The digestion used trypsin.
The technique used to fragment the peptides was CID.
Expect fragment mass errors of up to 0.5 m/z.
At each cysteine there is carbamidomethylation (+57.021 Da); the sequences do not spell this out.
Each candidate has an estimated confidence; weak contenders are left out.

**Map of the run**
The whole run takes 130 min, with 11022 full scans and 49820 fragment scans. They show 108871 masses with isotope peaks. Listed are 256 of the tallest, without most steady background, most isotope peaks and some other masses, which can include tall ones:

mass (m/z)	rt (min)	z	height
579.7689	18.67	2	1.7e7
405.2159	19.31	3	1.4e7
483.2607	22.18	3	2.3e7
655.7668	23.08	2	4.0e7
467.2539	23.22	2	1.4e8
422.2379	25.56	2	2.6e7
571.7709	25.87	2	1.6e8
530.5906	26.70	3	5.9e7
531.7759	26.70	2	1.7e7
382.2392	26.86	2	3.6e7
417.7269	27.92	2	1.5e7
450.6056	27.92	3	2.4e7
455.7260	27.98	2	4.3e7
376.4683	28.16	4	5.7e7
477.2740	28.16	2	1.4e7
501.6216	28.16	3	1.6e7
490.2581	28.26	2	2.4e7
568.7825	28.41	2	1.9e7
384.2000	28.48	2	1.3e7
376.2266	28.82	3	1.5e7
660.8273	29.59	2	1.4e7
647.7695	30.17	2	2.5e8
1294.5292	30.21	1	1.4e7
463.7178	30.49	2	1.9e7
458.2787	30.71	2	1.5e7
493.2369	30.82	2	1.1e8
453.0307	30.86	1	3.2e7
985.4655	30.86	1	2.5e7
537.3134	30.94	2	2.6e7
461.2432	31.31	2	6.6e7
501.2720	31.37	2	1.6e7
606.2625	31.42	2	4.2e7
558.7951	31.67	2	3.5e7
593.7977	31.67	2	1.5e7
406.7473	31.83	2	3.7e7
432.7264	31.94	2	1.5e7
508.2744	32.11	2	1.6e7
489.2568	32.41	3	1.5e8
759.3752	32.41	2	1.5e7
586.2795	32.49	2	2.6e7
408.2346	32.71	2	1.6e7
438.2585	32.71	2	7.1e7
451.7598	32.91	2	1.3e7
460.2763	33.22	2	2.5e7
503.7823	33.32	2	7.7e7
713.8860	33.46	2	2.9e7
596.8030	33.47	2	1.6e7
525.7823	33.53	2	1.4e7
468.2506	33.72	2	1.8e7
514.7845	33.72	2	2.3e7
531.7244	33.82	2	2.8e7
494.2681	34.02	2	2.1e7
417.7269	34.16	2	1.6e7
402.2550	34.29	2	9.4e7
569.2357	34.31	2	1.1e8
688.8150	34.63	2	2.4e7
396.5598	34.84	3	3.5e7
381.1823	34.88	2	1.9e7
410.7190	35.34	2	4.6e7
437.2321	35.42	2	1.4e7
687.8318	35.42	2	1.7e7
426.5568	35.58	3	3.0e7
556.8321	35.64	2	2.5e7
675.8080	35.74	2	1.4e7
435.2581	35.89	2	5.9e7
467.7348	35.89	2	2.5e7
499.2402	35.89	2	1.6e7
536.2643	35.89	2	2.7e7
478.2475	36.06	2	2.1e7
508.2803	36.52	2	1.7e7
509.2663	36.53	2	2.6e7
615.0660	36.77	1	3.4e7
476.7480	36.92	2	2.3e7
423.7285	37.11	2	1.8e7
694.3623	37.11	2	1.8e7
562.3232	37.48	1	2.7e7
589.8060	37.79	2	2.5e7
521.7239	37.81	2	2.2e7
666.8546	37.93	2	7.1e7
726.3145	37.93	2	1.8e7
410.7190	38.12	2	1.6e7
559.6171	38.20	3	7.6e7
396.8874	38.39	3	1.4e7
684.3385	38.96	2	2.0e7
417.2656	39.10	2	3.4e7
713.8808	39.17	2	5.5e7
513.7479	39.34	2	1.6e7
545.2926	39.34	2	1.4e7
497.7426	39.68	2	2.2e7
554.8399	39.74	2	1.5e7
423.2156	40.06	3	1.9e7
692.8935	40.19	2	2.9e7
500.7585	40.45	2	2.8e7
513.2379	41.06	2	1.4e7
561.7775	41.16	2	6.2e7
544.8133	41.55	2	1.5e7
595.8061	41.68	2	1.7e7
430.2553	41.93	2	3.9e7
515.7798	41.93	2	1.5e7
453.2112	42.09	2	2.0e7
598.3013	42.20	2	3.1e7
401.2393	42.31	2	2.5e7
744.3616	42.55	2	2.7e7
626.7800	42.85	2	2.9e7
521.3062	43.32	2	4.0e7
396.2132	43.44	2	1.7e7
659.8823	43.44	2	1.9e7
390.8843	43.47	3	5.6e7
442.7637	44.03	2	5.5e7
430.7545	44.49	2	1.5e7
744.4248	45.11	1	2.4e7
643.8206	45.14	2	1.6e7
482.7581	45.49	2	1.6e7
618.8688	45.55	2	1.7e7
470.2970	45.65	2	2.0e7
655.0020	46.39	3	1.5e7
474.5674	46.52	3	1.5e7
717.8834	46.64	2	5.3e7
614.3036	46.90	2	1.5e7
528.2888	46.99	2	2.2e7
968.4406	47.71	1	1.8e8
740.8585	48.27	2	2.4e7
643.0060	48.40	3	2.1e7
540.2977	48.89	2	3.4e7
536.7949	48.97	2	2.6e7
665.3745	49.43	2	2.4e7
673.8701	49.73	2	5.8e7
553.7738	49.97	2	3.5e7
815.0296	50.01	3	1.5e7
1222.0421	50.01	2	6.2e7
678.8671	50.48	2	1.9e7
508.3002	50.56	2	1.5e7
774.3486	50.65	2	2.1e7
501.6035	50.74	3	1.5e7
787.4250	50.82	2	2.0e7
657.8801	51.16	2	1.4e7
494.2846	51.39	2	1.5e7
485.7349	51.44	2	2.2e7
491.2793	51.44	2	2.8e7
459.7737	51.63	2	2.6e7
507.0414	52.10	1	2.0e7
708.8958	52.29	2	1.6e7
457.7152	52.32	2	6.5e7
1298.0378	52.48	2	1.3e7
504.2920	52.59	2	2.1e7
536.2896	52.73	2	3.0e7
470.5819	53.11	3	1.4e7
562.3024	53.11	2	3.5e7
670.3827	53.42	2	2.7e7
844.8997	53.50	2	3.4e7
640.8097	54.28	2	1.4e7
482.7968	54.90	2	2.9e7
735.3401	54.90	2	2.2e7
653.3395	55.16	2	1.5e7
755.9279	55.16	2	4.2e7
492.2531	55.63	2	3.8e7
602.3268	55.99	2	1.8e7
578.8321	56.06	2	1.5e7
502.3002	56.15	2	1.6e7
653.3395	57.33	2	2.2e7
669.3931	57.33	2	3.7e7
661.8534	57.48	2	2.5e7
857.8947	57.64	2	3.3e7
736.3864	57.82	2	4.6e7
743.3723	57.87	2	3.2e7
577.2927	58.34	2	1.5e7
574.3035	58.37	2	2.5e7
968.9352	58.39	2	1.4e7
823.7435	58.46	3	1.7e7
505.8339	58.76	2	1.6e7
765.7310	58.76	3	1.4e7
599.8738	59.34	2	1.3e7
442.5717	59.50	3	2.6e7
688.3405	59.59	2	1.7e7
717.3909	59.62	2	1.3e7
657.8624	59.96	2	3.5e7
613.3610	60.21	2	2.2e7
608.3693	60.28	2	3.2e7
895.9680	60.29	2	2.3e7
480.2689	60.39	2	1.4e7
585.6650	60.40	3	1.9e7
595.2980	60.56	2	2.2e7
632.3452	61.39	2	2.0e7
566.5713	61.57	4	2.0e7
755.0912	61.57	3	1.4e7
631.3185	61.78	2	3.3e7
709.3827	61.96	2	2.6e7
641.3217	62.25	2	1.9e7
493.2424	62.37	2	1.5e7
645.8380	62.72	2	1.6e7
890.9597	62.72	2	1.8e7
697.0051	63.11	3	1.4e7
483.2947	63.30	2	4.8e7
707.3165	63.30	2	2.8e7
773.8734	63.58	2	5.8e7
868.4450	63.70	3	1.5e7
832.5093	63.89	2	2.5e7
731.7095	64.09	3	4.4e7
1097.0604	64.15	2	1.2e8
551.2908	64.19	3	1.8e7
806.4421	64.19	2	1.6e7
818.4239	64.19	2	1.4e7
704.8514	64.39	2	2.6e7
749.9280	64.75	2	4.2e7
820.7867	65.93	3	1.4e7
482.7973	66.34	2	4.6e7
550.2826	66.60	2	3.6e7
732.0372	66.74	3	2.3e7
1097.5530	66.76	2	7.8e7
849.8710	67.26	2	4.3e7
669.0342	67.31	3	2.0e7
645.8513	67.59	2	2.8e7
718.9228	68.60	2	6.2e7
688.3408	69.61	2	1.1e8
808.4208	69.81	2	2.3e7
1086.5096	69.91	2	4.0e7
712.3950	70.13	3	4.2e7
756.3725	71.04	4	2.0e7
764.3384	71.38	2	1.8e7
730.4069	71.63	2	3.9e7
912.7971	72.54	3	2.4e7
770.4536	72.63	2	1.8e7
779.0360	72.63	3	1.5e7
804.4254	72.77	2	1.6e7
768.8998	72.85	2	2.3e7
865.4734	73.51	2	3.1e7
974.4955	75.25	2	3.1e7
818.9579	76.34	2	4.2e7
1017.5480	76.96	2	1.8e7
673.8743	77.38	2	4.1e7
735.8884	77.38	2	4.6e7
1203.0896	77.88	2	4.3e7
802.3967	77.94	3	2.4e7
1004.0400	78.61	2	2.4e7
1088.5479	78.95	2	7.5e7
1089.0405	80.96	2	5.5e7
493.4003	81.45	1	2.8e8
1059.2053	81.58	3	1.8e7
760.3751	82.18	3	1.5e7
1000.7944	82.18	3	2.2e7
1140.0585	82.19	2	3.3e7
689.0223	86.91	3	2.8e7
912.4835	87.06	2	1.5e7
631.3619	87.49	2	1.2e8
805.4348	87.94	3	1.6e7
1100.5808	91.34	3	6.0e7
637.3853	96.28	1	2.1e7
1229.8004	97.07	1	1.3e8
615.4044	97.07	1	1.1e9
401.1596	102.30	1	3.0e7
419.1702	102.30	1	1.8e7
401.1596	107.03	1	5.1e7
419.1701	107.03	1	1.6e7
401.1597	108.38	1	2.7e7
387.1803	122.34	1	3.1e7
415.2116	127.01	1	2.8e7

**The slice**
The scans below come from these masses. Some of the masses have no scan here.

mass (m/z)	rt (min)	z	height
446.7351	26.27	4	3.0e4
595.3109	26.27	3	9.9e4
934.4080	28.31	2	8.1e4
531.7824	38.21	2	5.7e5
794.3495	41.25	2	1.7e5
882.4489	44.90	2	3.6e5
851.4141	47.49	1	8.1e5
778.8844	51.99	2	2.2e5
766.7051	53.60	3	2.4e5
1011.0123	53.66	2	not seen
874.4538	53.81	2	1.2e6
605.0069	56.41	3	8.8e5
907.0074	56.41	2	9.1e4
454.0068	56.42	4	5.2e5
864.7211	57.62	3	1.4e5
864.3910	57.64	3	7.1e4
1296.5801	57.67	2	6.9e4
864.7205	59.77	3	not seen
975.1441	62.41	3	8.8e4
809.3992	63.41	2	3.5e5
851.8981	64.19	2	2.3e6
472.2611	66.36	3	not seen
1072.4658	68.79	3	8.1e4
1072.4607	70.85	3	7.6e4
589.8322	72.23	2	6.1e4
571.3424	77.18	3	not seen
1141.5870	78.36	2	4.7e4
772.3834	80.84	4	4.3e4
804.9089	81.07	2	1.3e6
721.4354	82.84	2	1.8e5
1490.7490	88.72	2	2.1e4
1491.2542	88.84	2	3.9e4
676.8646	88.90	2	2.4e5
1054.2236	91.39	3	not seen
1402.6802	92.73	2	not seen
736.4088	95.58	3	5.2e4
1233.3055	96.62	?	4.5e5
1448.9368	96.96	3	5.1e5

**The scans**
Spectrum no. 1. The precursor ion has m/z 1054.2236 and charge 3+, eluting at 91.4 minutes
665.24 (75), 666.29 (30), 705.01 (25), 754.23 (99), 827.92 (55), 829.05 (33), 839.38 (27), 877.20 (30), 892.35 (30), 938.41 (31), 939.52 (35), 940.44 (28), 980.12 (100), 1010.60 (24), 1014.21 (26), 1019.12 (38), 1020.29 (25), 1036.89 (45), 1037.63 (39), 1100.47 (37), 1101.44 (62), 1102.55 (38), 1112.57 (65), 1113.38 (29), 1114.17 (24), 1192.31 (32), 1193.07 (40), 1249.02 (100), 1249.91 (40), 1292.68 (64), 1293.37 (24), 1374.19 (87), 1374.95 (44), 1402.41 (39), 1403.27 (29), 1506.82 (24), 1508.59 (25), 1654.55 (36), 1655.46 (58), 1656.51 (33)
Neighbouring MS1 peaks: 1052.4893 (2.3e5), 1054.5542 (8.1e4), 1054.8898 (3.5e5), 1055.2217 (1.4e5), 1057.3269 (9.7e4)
Annotation: 665.24 y6 | 877.20 y8 +VL | 1654.55 y15 | 827.92 y15^2+ | 839.38 b8 | 938.41 b9 +V | 1506.82 b15 | 754.23 b15^2+ | 1192.31 b23^2+ | 1249.02 b24^2+ +L | 1292.68 b25^2+ +S | 1374.19 b26^2+ +Y | 1402.41 b27^2+ +G | 666.29 y6 13C
Proposed sequence: GRVPSWVGVPTSVALPFGAFEEVLSYGPNK (strong, 90%)

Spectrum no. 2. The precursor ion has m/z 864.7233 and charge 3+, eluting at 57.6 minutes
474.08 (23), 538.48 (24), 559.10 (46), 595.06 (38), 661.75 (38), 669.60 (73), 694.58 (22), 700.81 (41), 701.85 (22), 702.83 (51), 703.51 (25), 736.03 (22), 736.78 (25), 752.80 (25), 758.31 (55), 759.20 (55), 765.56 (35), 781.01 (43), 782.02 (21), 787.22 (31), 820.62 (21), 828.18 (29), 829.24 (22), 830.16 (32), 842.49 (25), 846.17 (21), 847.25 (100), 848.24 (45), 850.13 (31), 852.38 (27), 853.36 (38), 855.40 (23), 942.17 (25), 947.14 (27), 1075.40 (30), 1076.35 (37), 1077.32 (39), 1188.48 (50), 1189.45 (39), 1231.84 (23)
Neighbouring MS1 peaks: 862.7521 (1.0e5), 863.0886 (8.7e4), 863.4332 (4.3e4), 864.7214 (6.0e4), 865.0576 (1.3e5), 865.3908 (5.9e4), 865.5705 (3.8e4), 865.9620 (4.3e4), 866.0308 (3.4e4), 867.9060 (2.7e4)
Annotation: 559.10 y5 | 787.22 y8 +GGN | 947.14 y9 +C | 1076.35 y10 +E | 702.83 y14^2+ | 474.08 b5 | 1075.40 b10 | 1188.48 b11 +I | 1189.45 b11 13C
Proposed sequence: VPGYGLCTNIIN[Deamidated]GGVECGGNGPDDR (weak, 45%); or VPGYGLCTNIINGGVECGGNGPDDR selected as M+1 (very weak, 15%); or VPGYGLCTNIINGGVECGGN[Deamidated]GPDDR (very weak, 10%); or something unlisted (very weak, 30%)

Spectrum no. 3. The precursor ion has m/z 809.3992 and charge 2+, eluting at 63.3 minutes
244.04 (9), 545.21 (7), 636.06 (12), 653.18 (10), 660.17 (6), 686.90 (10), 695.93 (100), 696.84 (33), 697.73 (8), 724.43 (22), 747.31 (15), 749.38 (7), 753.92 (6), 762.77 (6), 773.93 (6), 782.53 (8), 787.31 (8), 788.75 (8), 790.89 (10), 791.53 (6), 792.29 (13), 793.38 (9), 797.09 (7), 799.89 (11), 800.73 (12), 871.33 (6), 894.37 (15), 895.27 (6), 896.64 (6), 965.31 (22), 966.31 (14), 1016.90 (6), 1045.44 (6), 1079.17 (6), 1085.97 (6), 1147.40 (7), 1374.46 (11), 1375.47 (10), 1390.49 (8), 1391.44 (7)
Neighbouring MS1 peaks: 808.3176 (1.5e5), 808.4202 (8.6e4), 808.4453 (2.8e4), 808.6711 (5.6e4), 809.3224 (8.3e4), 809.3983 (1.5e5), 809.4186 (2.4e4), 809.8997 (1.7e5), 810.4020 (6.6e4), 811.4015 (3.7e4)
Annotation: 244.04 y2 +PK | 545.21 y4 +WD | 660.17 y5 +D | 747.31 y6 +S | 894.37 y7 +F | 965.31 y8 +A | 1390.49 y12 | 695.93 y12^2+ | 653.18 b6 | 724.43 b7 +A | 871.33 b8 +F | 1374.46 b12 | 686.90 y12-H2O^2+ | 636.06 b6-NH3 | 1045.44 a10 | 895.27 y7 13C | 966.31 y8 13C | 1375.47 b12 13C | 1391.44 y12 13C
Proposed sequence: LNPTNIAFSDWDPK (very strong, 99%)

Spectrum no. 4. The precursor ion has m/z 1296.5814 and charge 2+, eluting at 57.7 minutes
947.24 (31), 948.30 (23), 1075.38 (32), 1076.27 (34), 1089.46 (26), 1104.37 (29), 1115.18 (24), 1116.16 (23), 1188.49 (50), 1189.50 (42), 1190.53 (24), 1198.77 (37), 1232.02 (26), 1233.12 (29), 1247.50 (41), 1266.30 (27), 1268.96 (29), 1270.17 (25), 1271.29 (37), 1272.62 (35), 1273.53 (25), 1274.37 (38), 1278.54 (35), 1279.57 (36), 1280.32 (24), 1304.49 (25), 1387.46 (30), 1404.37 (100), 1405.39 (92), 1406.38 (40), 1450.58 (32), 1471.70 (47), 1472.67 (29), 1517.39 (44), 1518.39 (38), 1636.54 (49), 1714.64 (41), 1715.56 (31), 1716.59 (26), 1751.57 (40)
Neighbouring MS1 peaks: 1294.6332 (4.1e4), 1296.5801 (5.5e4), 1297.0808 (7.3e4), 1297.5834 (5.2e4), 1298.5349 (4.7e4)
Annotation: 947.24 y9 | 1076.27 y10 +E | 1404.37 y14 | 1517.39 y15 +I | 1075.38 b10 | 1188.49 b11 +I | 948.30 y9 13C | 1189.50 b11 13C | 1405.39 y14 13C | 1518.39 y15 13C
Proposed sequence: VPGYGLCTNIIN[Deamidated]GGVECGGNGPDDR (very weak, 25%); or VPGYGLCTNIINGGVECGGN[Deamidated]GPDDR (very weak, 15%); or something unlisted (weak, 60%)
Positional isomers that this scan does not fully resolve.

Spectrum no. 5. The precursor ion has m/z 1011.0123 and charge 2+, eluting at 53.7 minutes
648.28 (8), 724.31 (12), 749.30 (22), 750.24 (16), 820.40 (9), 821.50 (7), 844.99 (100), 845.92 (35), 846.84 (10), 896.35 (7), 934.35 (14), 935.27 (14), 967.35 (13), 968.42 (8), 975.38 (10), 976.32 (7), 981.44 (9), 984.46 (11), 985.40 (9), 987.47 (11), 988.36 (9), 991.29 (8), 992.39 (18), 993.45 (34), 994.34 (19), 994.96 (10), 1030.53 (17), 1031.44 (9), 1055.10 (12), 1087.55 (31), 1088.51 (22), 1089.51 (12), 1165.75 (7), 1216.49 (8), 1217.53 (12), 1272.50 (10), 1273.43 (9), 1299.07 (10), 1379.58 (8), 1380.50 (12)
Annotation: 648.28 y6 | 749.30 y7 +T | 820.40 y8 +A | 1030.53 y10 +PL | 1087.55 y11 +G | 1216.49 y12 +E | 1379.58 y13 +Y | 934.35 b8 | 991.29 b9 +G | 1272.50 b12 +PLA | 1031.44 y10 13C | 1273.43 b12 13C
Proposed sequence: VVDAQEYEGPLATTSSVVR (strong, 90%)

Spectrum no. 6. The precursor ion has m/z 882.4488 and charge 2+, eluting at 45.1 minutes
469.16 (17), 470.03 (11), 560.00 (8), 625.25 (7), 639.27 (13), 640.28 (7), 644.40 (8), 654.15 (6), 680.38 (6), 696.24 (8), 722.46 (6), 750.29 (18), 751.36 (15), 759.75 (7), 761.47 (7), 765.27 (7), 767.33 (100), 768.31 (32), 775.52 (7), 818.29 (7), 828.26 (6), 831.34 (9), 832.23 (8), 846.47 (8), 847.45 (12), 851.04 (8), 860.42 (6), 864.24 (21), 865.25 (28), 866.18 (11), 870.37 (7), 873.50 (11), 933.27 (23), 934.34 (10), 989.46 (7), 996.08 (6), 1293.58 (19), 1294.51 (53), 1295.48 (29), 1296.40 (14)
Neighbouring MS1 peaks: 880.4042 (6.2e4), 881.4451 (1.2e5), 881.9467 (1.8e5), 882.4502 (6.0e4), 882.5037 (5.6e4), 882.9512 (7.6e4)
Annotation: 560.00 y6 | 933.27 y11 | 831.34 b8 | 989.46 b10 +GT | 870.37 b9-H2O | 860.42 a9 | 873.50 p-H2O^2+ | 934.34 y11 13C
Proposed sequence: VDM[Oxidation]LVSGIGTGGTVTGAGR (weak, 60%); or something unlisted (weak, 40%)

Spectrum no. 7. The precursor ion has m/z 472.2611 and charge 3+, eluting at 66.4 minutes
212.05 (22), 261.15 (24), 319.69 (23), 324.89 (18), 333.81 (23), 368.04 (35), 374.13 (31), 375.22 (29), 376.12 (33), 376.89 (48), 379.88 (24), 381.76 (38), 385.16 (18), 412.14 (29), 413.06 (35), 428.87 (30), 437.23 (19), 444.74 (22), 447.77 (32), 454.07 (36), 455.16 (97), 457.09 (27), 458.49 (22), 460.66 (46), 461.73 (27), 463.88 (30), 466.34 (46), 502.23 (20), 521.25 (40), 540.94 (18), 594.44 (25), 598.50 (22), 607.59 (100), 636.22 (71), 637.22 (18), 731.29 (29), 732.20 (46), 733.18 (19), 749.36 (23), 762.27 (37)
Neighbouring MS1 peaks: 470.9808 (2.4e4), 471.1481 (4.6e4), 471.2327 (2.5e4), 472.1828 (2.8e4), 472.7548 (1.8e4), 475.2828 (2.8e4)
Annotation: 261.15 y2 +NK | 374.13 y3 +L | 521.25 y4 +F | 636.22 y5 +D | 749.36 y6 +L | 607.59 y10^2+ | 333.81 b6^2+ | 447.77 b8^2+ +LD | 598.50 y10-H2O^2+ | 466.34 p-H2O^3+ | 637.22 y5 13C
Proposed sequence: SNIHTLLDFLNK (very strong, 99%)

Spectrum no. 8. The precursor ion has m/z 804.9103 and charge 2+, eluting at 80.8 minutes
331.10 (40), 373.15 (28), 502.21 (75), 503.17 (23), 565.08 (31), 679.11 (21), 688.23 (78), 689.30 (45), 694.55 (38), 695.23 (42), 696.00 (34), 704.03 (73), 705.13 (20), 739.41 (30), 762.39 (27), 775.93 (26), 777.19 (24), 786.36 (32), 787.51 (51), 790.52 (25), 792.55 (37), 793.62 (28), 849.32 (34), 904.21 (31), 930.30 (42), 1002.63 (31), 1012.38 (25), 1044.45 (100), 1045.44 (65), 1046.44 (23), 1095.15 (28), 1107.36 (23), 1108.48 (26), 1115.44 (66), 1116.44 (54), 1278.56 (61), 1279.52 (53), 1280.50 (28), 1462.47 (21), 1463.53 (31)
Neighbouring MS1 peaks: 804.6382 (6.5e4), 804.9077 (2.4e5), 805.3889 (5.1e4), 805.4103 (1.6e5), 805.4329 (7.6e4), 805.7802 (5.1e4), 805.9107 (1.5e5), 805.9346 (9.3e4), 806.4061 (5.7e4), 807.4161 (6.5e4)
Annotation: 373.15 y3 +LLK | 502.21 y4 +E | 688.23 y5 +W | 930.30 y7 +EL | 1044.45 y8 +N | 1115.44 y9 +A | 1278.56 y10 +Y | 704.03 y11^2+ +Q | 739.41 y12^2+ +A | 331.10 b3 +MAQ | 565.08 b5 +YA | 679.11 b6 +N | 1107.36 b9 +ELW | 1462.47 b12 +ELL | 503.17 y4 13C | 689.30 y5 13C | 1045.44 y8 13C | 1116.44 y9 13C | 1279.52 y10 13C
Proposed sequence: MAQYANELWELLK (very strong, 99%)

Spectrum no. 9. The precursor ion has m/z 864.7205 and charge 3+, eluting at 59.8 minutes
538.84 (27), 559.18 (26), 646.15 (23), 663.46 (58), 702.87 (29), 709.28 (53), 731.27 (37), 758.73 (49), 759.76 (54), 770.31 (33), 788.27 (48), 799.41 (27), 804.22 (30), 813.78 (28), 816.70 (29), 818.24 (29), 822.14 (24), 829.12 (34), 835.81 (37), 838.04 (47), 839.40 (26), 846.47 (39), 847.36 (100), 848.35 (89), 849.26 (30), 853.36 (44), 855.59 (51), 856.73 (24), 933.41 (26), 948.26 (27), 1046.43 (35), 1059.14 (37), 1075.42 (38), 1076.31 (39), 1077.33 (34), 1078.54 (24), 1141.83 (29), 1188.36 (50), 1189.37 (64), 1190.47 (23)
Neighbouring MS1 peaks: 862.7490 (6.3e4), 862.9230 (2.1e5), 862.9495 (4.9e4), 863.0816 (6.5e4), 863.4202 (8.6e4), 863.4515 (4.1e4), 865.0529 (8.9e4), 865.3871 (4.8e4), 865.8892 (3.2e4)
Annotation: 559.18 y5 | 731.27 y7 +GN[Deamidated] | 788.27 y8 +G | 948.26 y9 +C | 1077.33 y10 +E | 646.15 y13^2+ +GGV | 702.87 y14^2+ +N | 759.76 y15^2+ +I | 1075.42 b10 | 709.28 b14^2+ | 1046.43 b21^2+ | 813.78 b16-H2O^2+
Proposed sequence: VPGYGLCTNIINGGVECGGN[Deamidated]GPDDR (strong, 85%); or something unlisted (very weak, 15%)

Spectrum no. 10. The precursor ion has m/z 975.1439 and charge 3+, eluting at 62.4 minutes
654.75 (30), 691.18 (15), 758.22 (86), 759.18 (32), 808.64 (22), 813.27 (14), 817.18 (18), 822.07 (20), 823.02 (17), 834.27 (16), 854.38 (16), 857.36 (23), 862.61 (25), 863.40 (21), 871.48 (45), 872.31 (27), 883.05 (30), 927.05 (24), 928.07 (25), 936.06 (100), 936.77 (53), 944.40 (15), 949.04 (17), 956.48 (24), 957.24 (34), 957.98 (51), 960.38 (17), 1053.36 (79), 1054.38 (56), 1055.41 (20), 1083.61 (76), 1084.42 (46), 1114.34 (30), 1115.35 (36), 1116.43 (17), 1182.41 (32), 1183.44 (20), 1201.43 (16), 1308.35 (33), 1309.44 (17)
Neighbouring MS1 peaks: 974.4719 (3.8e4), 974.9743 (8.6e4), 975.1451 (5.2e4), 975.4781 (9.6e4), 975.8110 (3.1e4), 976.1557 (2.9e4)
Annotation: 758.22 y6 | 857.36 y7 +V | 956.48 y8 +V | 1053.36 y9 +P | 1182.41 y10 +E | 822.07 b14^2+ | 871.48 b15^2+ +V | 936.06 b16^2+ +E | 1083.61 b19^2+ +PVV | 927.05 b16-H2O^2+ | 759.18 y6 13C | 1054.38 y9 13C | 1183.44 y10 13C
Proposed sequence: FNQPIFHCNNISGLVEPVVPENENR (strong, 90%)

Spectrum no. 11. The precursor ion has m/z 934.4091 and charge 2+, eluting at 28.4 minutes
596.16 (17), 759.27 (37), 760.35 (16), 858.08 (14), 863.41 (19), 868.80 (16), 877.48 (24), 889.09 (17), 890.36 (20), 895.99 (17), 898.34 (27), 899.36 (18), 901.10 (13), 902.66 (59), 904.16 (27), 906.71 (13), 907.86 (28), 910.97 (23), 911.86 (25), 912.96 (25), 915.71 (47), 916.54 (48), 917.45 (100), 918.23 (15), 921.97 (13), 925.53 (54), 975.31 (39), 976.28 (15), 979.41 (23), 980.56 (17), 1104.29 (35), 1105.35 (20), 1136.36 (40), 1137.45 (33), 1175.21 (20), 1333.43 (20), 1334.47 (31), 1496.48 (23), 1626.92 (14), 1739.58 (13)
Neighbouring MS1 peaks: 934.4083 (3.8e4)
Annotation: 596.16 y6 | 759.27 y7 +Y | 975.31 y9 +SE | 1104.29 y10 +E | 1333.43 y13 +GTA | 1496.48 y14 +Y | 1739.58 y16 +NE | 925.53 p-H2O^2+ | 760.35 y7 13C | 976.28 y9 13C | 1105.35 y10 13C
Proposed sequence: KNEYGTAESEYGSGYGR (very strong, 99%)

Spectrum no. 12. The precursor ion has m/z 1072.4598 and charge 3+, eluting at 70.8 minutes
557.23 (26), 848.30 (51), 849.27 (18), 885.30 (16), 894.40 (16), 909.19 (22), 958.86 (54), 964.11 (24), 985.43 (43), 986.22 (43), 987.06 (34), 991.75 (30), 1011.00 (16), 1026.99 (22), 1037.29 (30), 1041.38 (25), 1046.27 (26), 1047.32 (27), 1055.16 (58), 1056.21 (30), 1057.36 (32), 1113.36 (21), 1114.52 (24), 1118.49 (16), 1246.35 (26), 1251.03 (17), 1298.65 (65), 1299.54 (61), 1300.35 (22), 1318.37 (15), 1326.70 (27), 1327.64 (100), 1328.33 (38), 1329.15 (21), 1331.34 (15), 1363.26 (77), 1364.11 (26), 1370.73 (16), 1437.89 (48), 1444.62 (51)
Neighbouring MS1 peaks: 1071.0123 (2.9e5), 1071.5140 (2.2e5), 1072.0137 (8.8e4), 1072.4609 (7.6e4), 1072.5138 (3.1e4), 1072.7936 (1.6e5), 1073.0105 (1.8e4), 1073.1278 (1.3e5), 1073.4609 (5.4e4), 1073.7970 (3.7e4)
Annotation: 1113.36 y9 | 557.23 y9^2+ | 985.43 y17^2+ | 1298.65 y23^2+ | 885.30 y24^3+ +G | 1246.35 b12 | 1114.52 b11-NH3 | 1326.70 b13-NH3 or y24^2+
Proposed sequence: WAAYAGPGGWNDPDMLEVGN[Deamidated]GGMTYHEYR (weak, 50%); or something unlisted (weak, 50%)

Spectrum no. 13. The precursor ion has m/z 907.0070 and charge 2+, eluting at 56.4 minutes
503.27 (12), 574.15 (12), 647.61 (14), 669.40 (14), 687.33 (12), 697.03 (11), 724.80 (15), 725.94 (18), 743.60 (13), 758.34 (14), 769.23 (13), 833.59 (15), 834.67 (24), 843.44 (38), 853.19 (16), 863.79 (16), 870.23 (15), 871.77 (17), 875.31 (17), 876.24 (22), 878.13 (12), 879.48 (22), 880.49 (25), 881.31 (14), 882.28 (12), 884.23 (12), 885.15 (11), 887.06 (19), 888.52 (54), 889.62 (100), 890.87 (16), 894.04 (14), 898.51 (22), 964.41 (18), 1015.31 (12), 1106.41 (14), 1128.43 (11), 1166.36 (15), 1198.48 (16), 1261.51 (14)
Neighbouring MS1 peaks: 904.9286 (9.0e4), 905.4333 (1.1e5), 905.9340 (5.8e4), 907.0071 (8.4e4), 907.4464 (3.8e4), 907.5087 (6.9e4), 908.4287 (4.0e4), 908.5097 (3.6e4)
Annotation: 503.27 y4 | 574.15 y5 +A | 687.33 y6 +L | 758.34 y7 +A | 1128.43 y10 +LQE | 843.44 y15^2+ | 669.40 y6-H2O
Proposed sequence: KKVEAELQEALANLEK (very strong, 99%)

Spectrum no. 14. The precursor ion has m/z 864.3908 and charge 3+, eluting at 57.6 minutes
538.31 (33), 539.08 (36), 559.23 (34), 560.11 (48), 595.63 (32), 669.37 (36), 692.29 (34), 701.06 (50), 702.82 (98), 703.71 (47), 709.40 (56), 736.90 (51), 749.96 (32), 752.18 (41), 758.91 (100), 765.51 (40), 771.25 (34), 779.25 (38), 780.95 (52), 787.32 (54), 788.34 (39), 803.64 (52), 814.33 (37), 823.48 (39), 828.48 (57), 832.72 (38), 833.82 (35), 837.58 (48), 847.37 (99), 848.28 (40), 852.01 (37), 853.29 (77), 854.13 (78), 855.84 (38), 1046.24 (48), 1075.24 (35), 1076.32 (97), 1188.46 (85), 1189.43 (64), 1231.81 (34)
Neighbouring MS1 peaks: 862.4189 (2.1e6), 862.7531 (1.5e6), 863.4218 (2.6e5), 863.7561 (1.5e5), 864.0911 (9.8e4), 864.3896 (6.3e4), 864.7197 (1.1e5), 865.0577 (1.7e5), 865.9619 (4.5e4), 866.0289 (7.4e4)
Annotation: 559.23 y5 | 787.32 y8 +GGN | 1076.32 y10 +EC | 758.91 y15^2+ | 1188.46 b11 | 1189.43 b11 13C
Proposed sequence: VPGYGLCTNIINGGVECGGNGPDDR (strong, 90%)

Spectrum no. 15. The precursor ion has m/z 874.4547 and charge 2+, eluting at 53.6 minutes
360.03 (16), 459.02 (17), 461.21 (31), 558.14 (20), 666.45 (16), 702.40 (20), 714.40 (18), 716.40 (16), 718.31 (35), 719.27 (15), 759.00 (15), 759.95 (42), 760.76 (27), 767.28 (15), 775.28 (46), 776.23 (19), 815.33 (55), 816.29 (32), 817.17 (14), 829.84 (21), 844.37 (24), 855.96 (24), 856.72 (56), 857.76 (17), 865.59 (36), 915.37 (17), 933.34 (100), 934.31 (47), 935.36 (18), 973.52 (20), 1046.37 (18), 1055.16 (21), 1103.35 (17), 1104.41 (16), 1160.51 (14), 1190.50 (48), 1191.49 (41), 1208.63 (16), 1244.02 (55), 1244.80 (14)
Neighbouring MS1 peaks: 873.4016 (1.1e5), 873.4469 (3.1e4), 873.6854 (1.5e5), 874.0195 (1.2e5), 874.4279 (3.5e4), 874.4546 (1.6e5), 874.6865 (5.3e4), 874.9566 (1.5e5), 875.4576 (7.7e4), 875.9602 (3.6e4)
Annotation: 360.03 y4 | 461.21 y5 +T | 718.31 y8 +GTV | 775.28 y9 +G | 933.34 y11 +GT | 1046.37 y12 +I | 1103.35 y13 +G | 1190.50 y14 +S | 767.28 y17^2+ +MLV | 459.02 b4 | 558.14 b5 +V | 702.40 b7 +SG | 815.33 b8 +I | 973.52 b10 +GT | 915.37 y11-H2O | 844.37 a9 | 1160.51 a13 | 865.59 p-H2O^2+ | 719.27 y8 13C | 776.23 y9 13C | 816.29 b8 13C | 934.31 y11 13C | 1191.49 y14 13C
Proposed sequence: VDMLVSGIGTGGTVTGAGR (very strong, 99%)

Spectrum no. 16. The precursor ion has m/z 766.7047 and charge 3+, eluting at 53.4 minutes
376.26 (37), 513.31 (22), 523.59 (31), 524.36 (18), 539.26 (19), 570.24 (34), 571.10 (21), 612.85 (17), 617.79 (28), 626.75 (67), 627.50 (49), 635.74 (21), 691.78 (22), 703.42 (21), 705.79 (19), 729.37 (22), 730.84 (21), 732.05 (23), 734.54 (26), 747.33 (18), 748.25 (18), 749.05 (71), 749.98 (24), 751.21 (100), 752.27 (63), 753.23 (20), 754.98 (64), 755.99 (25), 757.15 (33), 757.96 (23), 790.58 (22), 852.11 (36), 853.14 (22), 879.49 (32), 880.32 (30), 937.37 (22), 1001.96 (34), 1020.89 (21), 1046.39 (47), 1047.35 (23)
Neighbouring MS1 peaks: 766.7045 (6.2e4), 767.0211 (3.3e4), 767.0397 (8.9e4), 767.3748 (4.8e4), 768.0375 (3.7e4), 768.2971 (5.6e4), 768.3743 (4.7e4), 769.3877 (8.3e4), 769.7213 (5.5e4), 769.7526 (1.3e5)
Annotation: 751.21 y7 | 852.11 y8 +T | 626.75 y17^3+ | 1020.89 y18^2+ +Y | 732.05 b6-H2O | 752.27 y7 13C | 853.14 y8 13C
Proposed sequence: EKYDLTTGDYLFTPAGDVHR (weak, 60%); or something unlisted (weak, 40%)

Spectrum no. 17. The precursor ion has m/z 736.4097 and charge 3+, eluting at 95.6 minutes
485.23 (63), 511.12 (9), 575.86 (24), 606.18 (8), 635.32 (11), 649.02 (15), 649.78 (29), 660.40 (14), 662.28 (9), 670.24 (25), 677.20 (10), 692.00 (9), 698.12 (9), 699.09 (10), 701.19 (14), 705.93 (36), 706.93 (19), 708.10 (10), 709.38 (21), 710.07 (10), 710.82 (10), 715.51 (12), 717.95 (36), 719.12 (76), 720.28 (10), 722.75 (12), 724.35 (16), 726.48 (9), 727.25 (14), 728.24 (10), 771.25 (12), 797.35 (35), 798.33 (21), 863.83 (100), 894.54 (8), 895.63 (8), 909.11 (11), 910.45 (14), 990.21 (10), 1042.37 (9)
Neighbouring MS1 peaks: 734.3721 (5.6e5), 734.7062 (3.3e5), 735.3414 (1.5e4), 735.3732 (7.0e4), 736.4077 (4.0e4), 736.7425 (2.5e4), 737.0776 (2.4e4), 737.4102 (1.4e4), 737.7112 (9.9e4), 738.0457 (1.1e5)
Annotation: 797.35 y7 | 910.45 y8 +L | 662.28 y11^2+ +HEF | 727.25 y12^2+ +E | 485.23 y12^3+ | 990.21 y16^2+ | 575.86 b9^2+ | 705.93 b11^2+ +FL | 717.95 y12-H2O^2+ | 798.33 y7 13C
Proposed sequence: DLYHLLEHEFLPLDLVLK (strong, 90%)

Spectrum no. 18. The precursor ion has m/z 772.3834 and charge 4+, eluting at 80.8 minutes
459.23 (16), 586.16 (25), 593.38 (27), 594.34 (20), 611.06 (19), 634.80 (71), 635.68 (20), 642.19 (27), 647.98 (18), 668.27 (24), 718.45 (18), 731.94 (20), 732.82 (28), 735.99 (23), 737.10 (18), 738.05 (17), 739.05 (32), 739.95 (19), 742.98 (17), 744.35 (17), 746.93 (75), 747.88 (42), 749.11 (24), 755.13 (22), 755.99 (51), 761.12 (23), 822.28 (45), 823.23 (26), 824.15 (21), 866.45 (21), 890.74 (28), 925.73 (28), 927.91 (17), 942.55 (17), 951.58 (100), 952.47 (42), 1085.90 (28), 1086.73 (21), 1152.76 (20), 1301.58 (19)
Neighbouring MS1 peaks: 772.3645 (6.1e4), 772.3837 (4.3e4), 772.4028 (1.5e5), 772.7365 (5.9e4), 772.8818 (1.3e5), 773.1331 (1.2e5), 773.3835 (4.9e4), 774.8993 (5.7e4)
Annotation: none made
Proposed sequence: no reliable match

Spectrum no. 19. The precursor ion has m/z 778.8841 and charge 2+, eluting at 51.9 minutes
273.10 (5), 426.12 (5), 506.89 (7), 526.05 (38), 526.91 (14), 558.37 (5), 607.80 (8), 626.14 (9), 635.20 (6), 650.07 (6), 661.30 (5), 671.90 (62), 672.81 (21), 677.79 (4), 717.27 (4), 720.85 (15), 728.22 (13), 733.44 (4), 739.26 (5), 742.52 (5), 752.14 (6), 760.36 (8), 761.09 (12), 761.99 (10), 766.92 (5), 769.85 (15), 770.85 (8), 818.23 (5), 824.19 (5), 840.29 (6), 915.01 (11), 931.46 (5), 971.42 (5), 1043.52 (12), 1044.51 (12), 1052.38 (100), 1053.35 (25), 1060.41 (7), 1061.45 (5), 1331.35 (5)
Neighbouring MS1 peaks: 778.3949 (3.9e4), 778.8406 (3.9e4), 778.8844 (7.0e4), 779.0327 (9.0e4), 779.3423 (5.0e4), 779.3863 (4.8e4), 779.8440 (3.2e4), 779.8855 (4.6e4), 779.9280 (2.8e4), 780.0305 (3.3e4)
Annotation: 717.27 y6 | 818.23 y7 +T | 931.46 y8 +L | 1060.41 y9 +E | 426.12 b3 +[Acetyl]-MDH | 626.14 b5 +AE | 739.26 b6 +L | 840.29 b7 +T | 1043.52 y9-NH3 | 1052.38 b9-H2O | 769.85 p-H2O^2+ | 1053.35 b9-H2O 13C | 1061.45 y9 13C
Proposed sequence: [Acetyl]-MDHAELTTEQVLK (very strong, 99%)

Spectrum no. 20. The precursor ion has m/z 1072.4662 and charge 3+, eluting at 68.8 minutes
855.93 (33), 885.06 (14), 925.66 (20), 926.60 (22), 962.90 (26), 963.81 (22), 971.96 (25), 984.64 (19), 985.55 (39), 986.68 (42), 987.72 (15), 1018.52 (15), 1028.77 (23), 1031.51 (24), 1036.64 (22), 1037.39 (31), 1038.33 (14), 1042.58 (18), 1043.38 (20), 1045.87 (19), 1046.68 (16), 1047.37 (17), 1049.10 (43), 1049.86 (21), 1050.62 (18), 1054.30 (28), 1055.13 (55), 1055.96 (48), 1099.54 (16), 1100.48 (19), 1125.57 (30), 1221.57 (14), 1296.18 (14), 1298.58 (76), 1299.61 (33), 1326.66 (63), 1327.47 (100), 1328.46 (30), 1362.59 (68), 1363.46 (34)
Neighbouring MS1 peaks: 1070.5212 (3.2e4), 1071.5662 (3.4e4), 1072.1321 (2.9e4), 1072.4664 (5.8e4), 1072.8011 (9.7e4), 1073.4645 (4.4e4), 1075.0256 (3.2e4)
Annotation: 985.55 y17^2+ | 1221.57 y21^2+ | 1298.58 y23^2+ +PG | 1327.47 y24^2+ +G | 1362.59 y25^2+ +A
Proposed sequence: WAAYAGPGGWNDPDMLEVGN[Deamidated]GGMTYHEYR (weak, 55%); or WAAYAGPGGWNDPDMLEVGNGGMTYHEYR selected as M+1 (very weak, 25%); or something unlisted (very weak, 20%)
The extra dalton could be deamidation or an isotope peak.

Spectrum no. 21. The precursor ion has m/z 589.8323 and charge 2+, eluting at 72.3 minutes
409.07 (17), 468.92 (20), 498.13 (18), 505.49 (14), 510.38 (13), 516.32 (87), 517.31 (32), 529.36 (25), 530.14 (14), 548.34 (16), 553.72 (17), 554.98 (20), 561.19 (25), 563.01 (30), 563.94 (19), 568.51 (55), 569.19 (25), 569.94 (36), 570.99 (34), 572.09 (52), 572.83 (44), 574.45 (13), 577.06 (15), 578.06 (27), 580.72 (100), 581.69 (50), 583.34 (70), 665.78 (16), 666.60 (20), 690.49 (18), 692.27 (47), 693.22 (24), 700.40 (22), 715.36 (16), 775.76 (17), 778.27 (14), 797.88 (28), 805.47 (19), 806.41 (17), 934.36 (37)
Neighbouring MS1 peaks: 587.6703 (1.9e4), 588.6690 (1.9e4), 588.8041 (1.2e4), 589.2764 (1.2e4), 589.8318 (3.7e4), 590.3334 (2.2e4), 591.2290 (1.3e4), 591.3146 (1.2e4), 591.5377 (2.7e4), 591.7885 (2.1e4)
Annotation: 529.36 y4 | 692.27 y5 +Y | 805.47 y6 +L | 934.36 y7 +E | 516.32 y8^2+ +P | 778.27 b6 | 580.72 p-H2O^2+ | 693.22 y5 13C
Proposed sequence: FPELYQLLR (very strong, 99%)

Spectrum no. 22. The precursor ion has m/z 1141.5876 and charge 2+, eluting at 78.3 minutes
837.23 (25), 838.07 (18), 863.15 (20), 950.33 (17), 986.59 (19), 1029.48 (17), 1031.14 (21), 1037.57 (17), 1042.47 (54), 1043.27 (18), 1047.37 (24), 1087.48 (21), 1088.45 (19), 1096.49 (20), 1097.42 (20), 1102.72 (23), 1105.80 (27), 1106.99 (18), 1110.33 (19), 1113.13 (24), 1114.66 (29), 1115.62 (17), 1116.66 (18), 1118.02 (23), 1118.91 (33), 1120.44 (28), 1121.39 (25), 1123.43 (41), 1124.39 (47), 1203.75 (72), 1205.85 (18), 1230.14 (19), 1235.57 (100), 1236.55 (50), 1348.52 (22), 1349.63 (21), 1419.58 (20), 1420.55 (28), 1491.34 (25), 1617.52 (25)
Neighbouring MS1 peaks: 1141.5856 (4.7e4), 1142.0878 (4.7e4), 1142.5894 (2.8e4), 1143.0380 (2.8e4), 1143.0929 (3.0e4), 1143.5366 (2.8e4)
Annotation: 837.23 y8 | 950.33 y9 +L | 1120.44 y11 +GI | 1235.57 y12 +N[Deamidated] | 1348.52 y13 +I | 1419.58 y14 +A | 863.15 b9 | 1047.37 b11 +AI | 1121.39 y11 13C | 1236.55 y12 13C | 1349.63 y13 13C
Proposed sequence: ALSEGGNYAAIN[Deamidated]GILGTANSLFK (moderate, 75%); or something unlisted (very weak, 25%)

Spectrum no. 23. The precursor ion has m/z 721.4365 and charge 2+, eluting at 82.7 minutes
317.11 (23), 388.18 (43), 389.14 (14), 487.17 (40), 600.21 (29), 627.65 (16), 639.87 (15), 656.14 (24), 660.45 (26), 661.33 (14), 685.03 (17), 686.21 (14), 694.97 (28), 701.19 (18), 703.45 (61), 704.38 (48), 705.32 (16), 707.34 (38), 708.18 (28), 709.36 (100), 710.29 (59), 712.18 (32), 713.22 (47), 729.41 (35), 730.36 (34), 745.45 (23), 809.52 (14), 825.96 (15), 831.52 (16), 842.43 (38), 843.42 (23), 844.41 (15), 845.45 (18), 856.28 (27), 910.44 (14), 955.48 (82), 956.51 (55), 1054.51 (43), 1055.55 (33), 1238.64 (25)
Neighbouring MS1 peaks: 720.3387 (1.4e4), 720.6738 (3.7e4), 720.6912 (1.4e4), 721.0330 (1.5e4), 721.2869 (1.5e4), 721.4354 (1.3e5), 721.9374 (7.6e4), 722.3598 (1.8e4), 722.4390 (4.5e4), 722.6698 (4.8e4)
Annotation: 317.11 y3 +LGK | 388.18 y4 +A | 729.41 y7 +DLI | 842.43 y8 +L | 955.48 y9 +I | 627.65 y12^2+ +AQV | 487.17 b5 | 600.21 b6 +I | 1238.64 b12 | 1054.51 y10 or b10 | 712.18 p-H2O^2+ | 389.14 y4 13C | 843.42 y8 13C | 956.51 y9 13C
Proposed sequence: TSAQVILDLIALGK (very strong, 99%)

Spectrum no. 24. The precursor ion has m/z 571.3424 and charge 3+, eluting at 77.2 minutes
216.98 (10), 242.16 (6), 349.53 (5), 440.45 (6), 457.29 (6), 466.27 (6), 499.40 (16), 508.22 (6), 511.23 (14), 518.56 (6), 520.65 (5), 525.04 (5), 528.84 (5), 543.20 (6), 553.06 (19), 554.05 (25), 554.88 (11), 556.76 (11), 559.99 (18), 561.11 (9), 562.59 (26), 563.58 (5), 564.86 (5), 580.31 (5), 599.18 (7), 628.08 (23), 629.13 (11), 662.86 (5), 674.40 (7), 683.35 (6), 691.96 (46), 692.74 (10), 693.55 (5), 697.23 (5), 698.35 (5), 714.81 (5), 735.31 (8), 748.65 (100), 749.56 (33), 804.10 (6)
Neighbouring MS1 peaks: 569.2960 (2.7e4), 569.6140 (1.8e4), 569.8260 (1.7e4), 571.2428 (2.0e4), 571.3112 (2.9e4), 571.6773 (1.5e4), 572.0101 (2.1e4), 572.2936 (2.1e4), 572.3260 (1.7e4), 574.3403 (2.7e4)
Annotation: 628.08 y11^2+ | 691.96 y12^2+ +Q | 748.65 y13^2+ +L | 216.98 b2 +SE | 556.76 b10^2+ | 735.31 b13^2+ +SLR | 499.40 b9-H2O^2+ or y13^3+
Proposed sequence: SELQFLALLPSLRPK (strong, 90%)

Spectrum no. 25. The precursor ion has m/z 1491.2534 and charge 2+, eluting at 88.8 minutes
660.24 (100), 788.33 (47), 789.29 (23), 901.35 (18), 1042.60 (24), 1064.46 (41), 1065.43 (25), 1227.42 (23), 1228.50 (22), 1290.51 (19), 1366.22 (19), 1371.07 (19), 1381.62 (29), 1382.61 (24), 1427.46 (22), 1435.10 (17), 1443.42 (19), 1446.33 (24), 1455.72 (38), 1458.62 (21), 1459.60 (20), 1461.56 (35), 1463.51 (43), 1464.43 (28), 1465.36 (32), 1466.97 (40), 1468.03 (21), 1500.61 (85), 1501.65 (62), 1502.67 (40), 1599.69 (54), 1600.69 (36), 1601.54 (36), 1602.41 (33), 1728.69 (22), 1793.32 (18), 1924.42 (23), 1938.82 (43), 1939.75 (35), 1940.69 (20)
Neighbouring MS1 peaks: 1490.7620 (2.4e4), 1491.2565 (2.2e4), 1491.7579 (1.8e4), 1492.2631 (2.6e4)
Annotation: 660.24 y6 | 788.33 y7 +Q | 901.35 y8 +I | 1064.46 y9 +Y | 1443.42 y12 +SEY | 1500.61 y13 +G | 1599.69 y14 +V | 1728.69 y15 +E | 1938.82 y17 +PL | 1381.62 b13 | 1227.42 y10 or y22^2+ | 789.29 y7 13C | 1065.43 y9 13C | 1382.61 b13 13C | 1501.65 y13 13C | 1600.69 y14 13C | 1939.75 y17 13C
Proposed sequence: SDLVLDVEGNPLEVGSEYYIQPAIGFR selected as M+1 (strong, 90%)

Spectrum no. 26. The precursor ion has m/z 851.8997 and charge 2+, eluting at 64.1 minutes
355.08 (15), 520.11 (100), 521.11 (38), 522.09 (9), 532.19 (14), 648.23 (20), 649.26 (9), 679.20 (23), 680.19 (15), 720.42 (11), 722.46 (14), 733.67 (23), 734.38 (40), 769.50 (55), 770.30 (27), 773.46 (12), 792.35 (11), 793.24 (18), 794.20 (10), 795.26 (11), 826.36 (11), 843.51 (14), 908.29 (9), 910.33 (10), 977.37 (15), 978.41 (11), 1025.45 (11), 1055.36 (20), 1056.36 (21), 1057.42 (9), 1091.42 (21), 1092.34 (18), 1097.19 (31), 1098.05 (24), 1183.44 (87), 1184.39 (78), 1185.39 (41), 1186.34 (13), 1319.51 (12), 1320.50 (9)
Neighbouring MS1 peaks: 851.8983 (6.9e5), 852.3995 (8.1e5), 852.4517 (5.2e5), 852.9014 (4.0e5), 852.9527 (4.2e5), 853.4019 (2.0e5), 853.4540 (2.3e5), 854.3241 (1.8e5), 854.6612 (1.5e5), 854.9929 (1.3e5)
Annotation: 520.11 y5 | 648.23 y6 +Q | 795.26 y7 +F | 910.33 y8 +D | 722.46 y13^2+ | 680.19 b6 | 793.24 b7 +L | 908.29 b8 +D | 1055.36 b9 +F | 1183.44 b10 +Q | 769.50 b14^2+ | 1319.51 b12-H2O | 521.11 y5 13C | 649.26 y6 13C | 794.20 b7 13C | 1184.39 b10 13C
Proposed sequence: VCPSHVLDFQPGEAF (very strong, 99%)

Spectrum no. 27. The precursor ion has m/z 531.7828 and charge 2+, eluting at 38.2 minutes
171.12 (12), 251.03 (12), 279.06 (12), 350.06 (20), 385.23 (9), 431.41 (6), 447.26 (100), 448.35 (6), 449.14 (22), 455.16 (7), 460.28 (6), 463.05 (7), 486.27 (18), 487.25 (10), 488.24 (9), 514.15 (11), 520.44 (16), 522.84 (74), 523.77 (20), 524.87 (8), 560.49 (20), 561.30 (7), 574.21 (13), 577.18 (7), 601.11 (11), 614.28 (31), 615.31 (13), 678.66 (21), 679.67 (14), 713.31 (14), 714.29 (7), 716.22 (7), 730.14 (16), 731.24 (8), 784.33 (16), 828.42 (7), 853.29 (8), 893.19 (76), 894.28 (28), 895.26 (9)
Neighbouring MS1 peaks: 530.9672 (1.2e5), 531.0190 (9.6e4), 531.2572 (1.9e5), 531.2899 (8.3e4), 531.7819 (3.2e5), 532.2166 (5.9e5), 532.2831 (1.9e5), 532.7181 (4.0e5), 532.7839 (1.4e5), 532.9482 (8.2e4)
Annotation: 385.23 y3 +PLR | 486.27 y4 +T | 614.28 y5 +Q | 713.31 y6 +V | 784.33 y7 +A | 279.06 b2 +DY | 350.06 b3 +A | 449.14 b4 +V | 577.18 b5 +Q | 251.03 a2 | 522.84 p-H2O^2+ | 615.31 y5 13C | 714.29 y6 13C
Proposed sequence: DYAVQTPLR (very strong, 99%)

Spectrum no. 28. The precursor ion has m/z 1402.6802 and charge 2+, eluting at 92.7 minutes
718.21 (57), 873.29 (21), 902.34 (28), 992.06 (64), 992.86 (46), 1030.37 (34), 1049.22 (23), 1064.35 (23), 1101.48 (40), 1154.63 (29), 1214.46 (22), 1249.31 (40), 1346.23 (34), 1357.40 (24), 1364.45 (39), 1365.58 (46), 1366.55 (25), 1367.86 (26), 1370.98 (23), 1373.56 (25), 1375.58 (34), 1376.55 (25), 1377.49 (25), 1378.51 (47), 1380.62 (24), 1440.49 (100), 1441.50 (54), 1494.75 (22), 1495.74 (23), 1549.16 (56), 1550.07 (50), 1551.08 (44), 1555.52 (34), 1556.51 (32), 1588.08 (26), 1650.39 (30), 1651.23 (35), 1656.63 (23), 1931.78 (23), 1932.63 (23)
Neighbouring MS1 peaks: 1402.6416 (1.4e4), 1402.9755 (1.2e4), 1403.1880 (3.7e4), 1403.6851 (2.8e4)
Annotation: 718.21 y7 | 902.34 y9 +AI | 1030.37 y10 +Q | 1101.48 y11 +A | 1214.46 y12 +L | 1440.49 y14 +PE | 1555.52 y15 +D | 1656.63 y16 +T | 1931.78 y18 +FQ | 873.29 b8 | 1249.31 b11 +FQT | 1364.45 b12 +D | 1441.50 y14 13C | 1556.51 y15 13C | 1932.63 y18 13C
Proposed sequence: DSNLMAQLFQTDPELAQAISGGDLNR (strong, 90%)

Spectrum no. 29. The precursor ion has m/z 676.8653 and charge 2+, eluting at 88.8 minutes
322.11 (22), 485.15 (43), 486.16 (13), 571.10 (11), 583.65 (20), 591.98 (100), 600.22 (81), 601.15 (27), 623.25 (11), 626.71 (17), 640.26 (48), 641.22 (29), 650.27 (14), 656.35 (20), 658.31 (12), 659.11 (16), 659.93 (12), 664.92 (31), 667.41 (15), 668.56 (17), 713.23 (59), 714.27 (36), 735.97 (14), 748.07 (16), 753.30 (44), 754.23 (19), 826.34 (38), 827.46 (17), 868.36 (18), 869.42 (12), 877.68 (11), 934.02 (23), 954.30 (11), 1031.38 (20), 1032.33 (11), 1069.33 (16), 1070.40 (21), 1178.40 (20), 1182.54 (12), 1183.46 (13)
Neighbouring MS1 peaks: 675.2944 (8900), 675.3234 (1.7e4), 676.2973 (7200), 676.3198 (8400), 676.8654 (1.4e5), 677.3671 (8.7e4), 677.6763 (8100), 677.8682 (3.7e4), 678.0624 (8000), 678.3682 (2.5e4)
Annotation: 322.11 y2 +FR | 485.15 y3 +Y | 600.22 y4 +D | 713.23 y5 +L | 826.34 y6 +L | 954.30 y7 +Q | 1069.33 y8 +D | 1182.54 y9 +L | 591.98 y9^2+ | 640.26 b6 | 753.30 b7 +L | 868.36 b8 +D | 1031.38 b9 +Y | 1178.40 b10 +F | 623.25 b6-NH3 | 486.16 y3 13C | 601.15 y4 13C | 714.27 y5 13C | 754.23 b7 13C | 827.46 y6 13C | 869.42 b8 13C | 1032.33 b9 13C
Proposed sequence: AVLDQLLDYFR (very strong, 99%)

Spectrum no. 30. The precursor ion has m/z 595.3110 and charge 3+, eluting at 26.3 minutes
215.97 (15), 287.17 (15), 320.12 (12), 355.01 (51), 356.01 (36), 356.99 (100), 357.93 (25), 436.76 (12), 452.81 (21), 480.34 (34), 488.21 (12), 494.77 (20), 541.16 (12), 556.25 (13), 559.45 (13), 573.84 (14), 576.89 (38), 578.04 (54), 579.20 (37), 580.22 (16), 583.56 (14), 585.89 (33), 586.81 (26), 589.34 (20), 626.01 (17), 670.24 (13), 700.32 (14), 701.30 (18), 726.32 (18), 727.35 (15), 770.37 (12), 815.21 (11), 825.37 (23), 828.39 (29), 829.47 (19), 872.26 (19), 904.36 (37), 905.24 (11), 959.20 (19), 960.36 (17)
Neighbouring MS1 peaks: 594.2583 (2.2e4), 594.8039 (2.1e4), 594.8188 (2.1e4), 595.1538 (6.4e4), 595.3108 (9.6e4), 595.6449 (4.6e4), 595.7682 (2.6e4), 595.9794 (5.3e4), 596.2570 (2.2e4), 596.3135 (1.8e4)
Annotation: 700.32 y6 | 815.21 y7 +D | 872.26 y8 +G | 436.76 y8^2+ | 959.20 y9 +S | 480.34 y9^2+ | 828.39 y17^2+ | 556.25 b6 | 726.32 b8 +IG | 825.37 b9 +V | 589.34 p-H2O^3+
Proposed sequence: KAGAEVIGVSGDTVESHK (strong, 90%)

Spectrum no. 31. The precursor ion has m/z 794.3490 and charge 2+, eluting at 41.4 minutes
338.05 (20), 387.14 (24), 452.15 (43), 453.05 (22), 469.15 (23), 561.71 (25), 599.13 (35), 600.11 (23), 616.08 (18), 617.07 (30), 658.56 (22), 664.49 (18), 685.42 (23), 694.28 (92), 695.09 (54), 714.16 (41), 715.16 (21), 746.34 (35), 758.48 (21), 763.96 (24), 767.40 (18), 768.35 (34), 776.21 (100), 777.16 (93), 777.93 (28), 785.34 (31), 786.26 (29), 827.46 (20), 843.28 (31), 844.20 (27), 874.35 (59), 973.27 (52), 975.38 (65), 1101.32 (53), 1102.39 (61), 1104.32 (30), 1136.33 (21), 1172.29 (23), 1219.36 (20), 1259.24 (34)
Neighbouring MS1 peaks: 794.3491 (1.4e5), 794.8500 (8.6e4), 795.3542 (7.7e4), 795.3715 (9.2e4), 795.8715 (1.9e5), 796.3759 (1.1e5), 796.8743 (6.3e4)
Annotation: 338.05 y2 +YR | 452.15 y3 +N | 599.13 y4 +F | 714.16 y5 +D | 843.28 y6 +E | 1101.32 y8 +EE | 1172.29 y9 +A | 1259.24 y10 +S | 694.28 y11^2+ +Q | 616.08 b6 | 874.35 b8 +EE | 1136.33 b10 +DF | 685.42 y11-H2O^2+ | 469.15 b5-H2O | 785.34 p-H2O^2+ | 715.16 y5 13C
Proposed sequence: SIQSAEEEDFNYR (very strong, 99%)

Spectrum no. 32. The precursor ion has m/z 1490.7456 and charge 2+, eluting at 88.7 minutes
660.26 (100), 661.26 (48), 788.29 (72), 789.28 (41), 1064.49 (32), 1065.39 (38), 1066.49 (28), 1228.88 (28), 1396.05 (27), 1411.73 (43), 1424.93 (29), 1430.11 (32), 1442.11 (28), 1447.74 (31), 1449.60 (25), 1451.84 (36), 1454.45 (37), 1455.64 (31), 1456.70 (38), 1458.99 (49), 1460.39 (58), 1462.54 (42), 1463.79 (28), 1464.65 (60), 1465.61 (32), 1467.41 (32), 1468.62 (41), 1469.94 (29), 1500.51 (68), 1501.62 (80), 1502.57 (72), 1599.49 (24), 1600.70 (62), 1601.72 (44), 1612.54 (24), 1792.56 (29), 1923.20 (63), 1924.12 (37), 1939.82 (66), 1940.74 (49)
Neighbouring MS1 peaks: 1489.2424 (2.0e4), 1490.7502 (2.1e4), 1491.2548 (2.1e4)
Annotation: 660.26 y6 | 788.29 y7 +Q | 1064.49 y9 +YI | 1500.51 y13 | 1599.49 y14 +V | 1462.54 b14-H2O | 1463.79 b14-NH3 | 661.26 y6 13C | 789.28 y7 13C
Proposed sequence: SDLVLDVEGNPLEVGSEYYIQPAIGFR (weak, 60%); or something unlisted (weak, 40%)

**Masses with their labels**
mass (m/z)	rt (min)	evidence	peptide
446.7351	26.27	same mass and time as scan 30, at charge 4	KAGAEVIGVSGDTVESHK
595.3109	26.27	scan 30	KAGAEVIGVSGDTVESHK
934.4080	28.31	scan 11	KNEYGTAESEYGSGYGR
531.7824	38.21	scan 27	DYAVQTPLR
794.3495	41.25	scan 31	SIQSAEEEDFNYR
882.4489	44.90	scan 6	VDM[Oxidation]LVSGIGTGGTVTGAGR (uncertain)
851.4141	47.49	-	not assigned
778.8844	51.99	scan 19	[Acetyl]-MDHAELTTEQVLK
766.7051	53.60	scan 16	EKYDLTTGDYLFTPAGDVHR (uncertain)
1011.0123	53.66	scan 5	VVDAQEYEGPLATTSSVVR
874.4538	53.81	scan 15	VDMLVSGIGTGGTVTGAGR
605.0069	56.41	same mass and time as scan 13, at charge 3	KKVEAELQEALANLEK
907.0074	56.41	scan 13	KKVEAELQEALANLEK
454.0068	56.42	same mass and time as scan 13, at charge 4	KKVEAELQEALANLEK
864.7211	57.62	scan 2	VPGYGLCTNIIN[Deamidated]GGVECGGNGPDDR (only a guess)
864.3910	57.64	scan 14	VPGYGLCTNIINGGVECGGNGPDDR
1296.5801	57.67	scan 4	VPGYGLCTNIIN[Deamidated]GGVECGGNGPDDR (only a guess)
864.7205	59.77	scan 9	VPGYGLCTNIINGGVECGGN[Deamidated]GPDDR
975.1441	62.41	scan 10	FNQPIFHCNNISGLVEPVVPENENR
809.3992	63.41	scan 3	LNPTNIAFSDWDPK
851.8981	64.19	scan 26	VCPSHVLDFQPGEAF
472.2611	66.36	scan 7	SNIHTLLDFLNK
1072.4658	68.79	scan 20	WAAYAGPGGWNDPDMLEVGN[Deamidated]GGMTYHEYR (uncertain)
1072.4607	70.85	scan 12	WAAYAGPGGWNDPDMLEVGN[Deamidated]GGMTYHEYR (uncertain)
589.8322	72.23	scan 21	FPELYQLLR
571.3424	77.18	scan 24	SELQFLALLPSLRPK
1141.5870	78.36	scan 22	ALSEGGNYAAIN[Deamidated]GILGTANSLFK (uncertain)
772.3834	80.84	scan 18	not assigned
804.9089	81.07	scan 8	MAQYANELWELLK
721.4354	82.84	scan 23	TSAQVILDLIALGK
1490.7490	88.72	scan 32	SDLVLDVEGNPLEVGSEYYIQPAIGFR (uncertain)
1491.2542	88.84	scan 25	SDLVLDVEGNPLEVGSEYYIQPAIGFR selected as M+1
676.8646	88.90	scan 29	AVLDQLLDYFR
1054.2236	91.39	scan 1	GRVPSWVGVPTSVALPFGAFEEVLSYGPNK
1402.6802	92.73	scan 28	DSNLMAQLFQTDPELAQAISGGDLNR
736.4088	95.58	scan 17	DLYHLLEHEFLPLDLVLK
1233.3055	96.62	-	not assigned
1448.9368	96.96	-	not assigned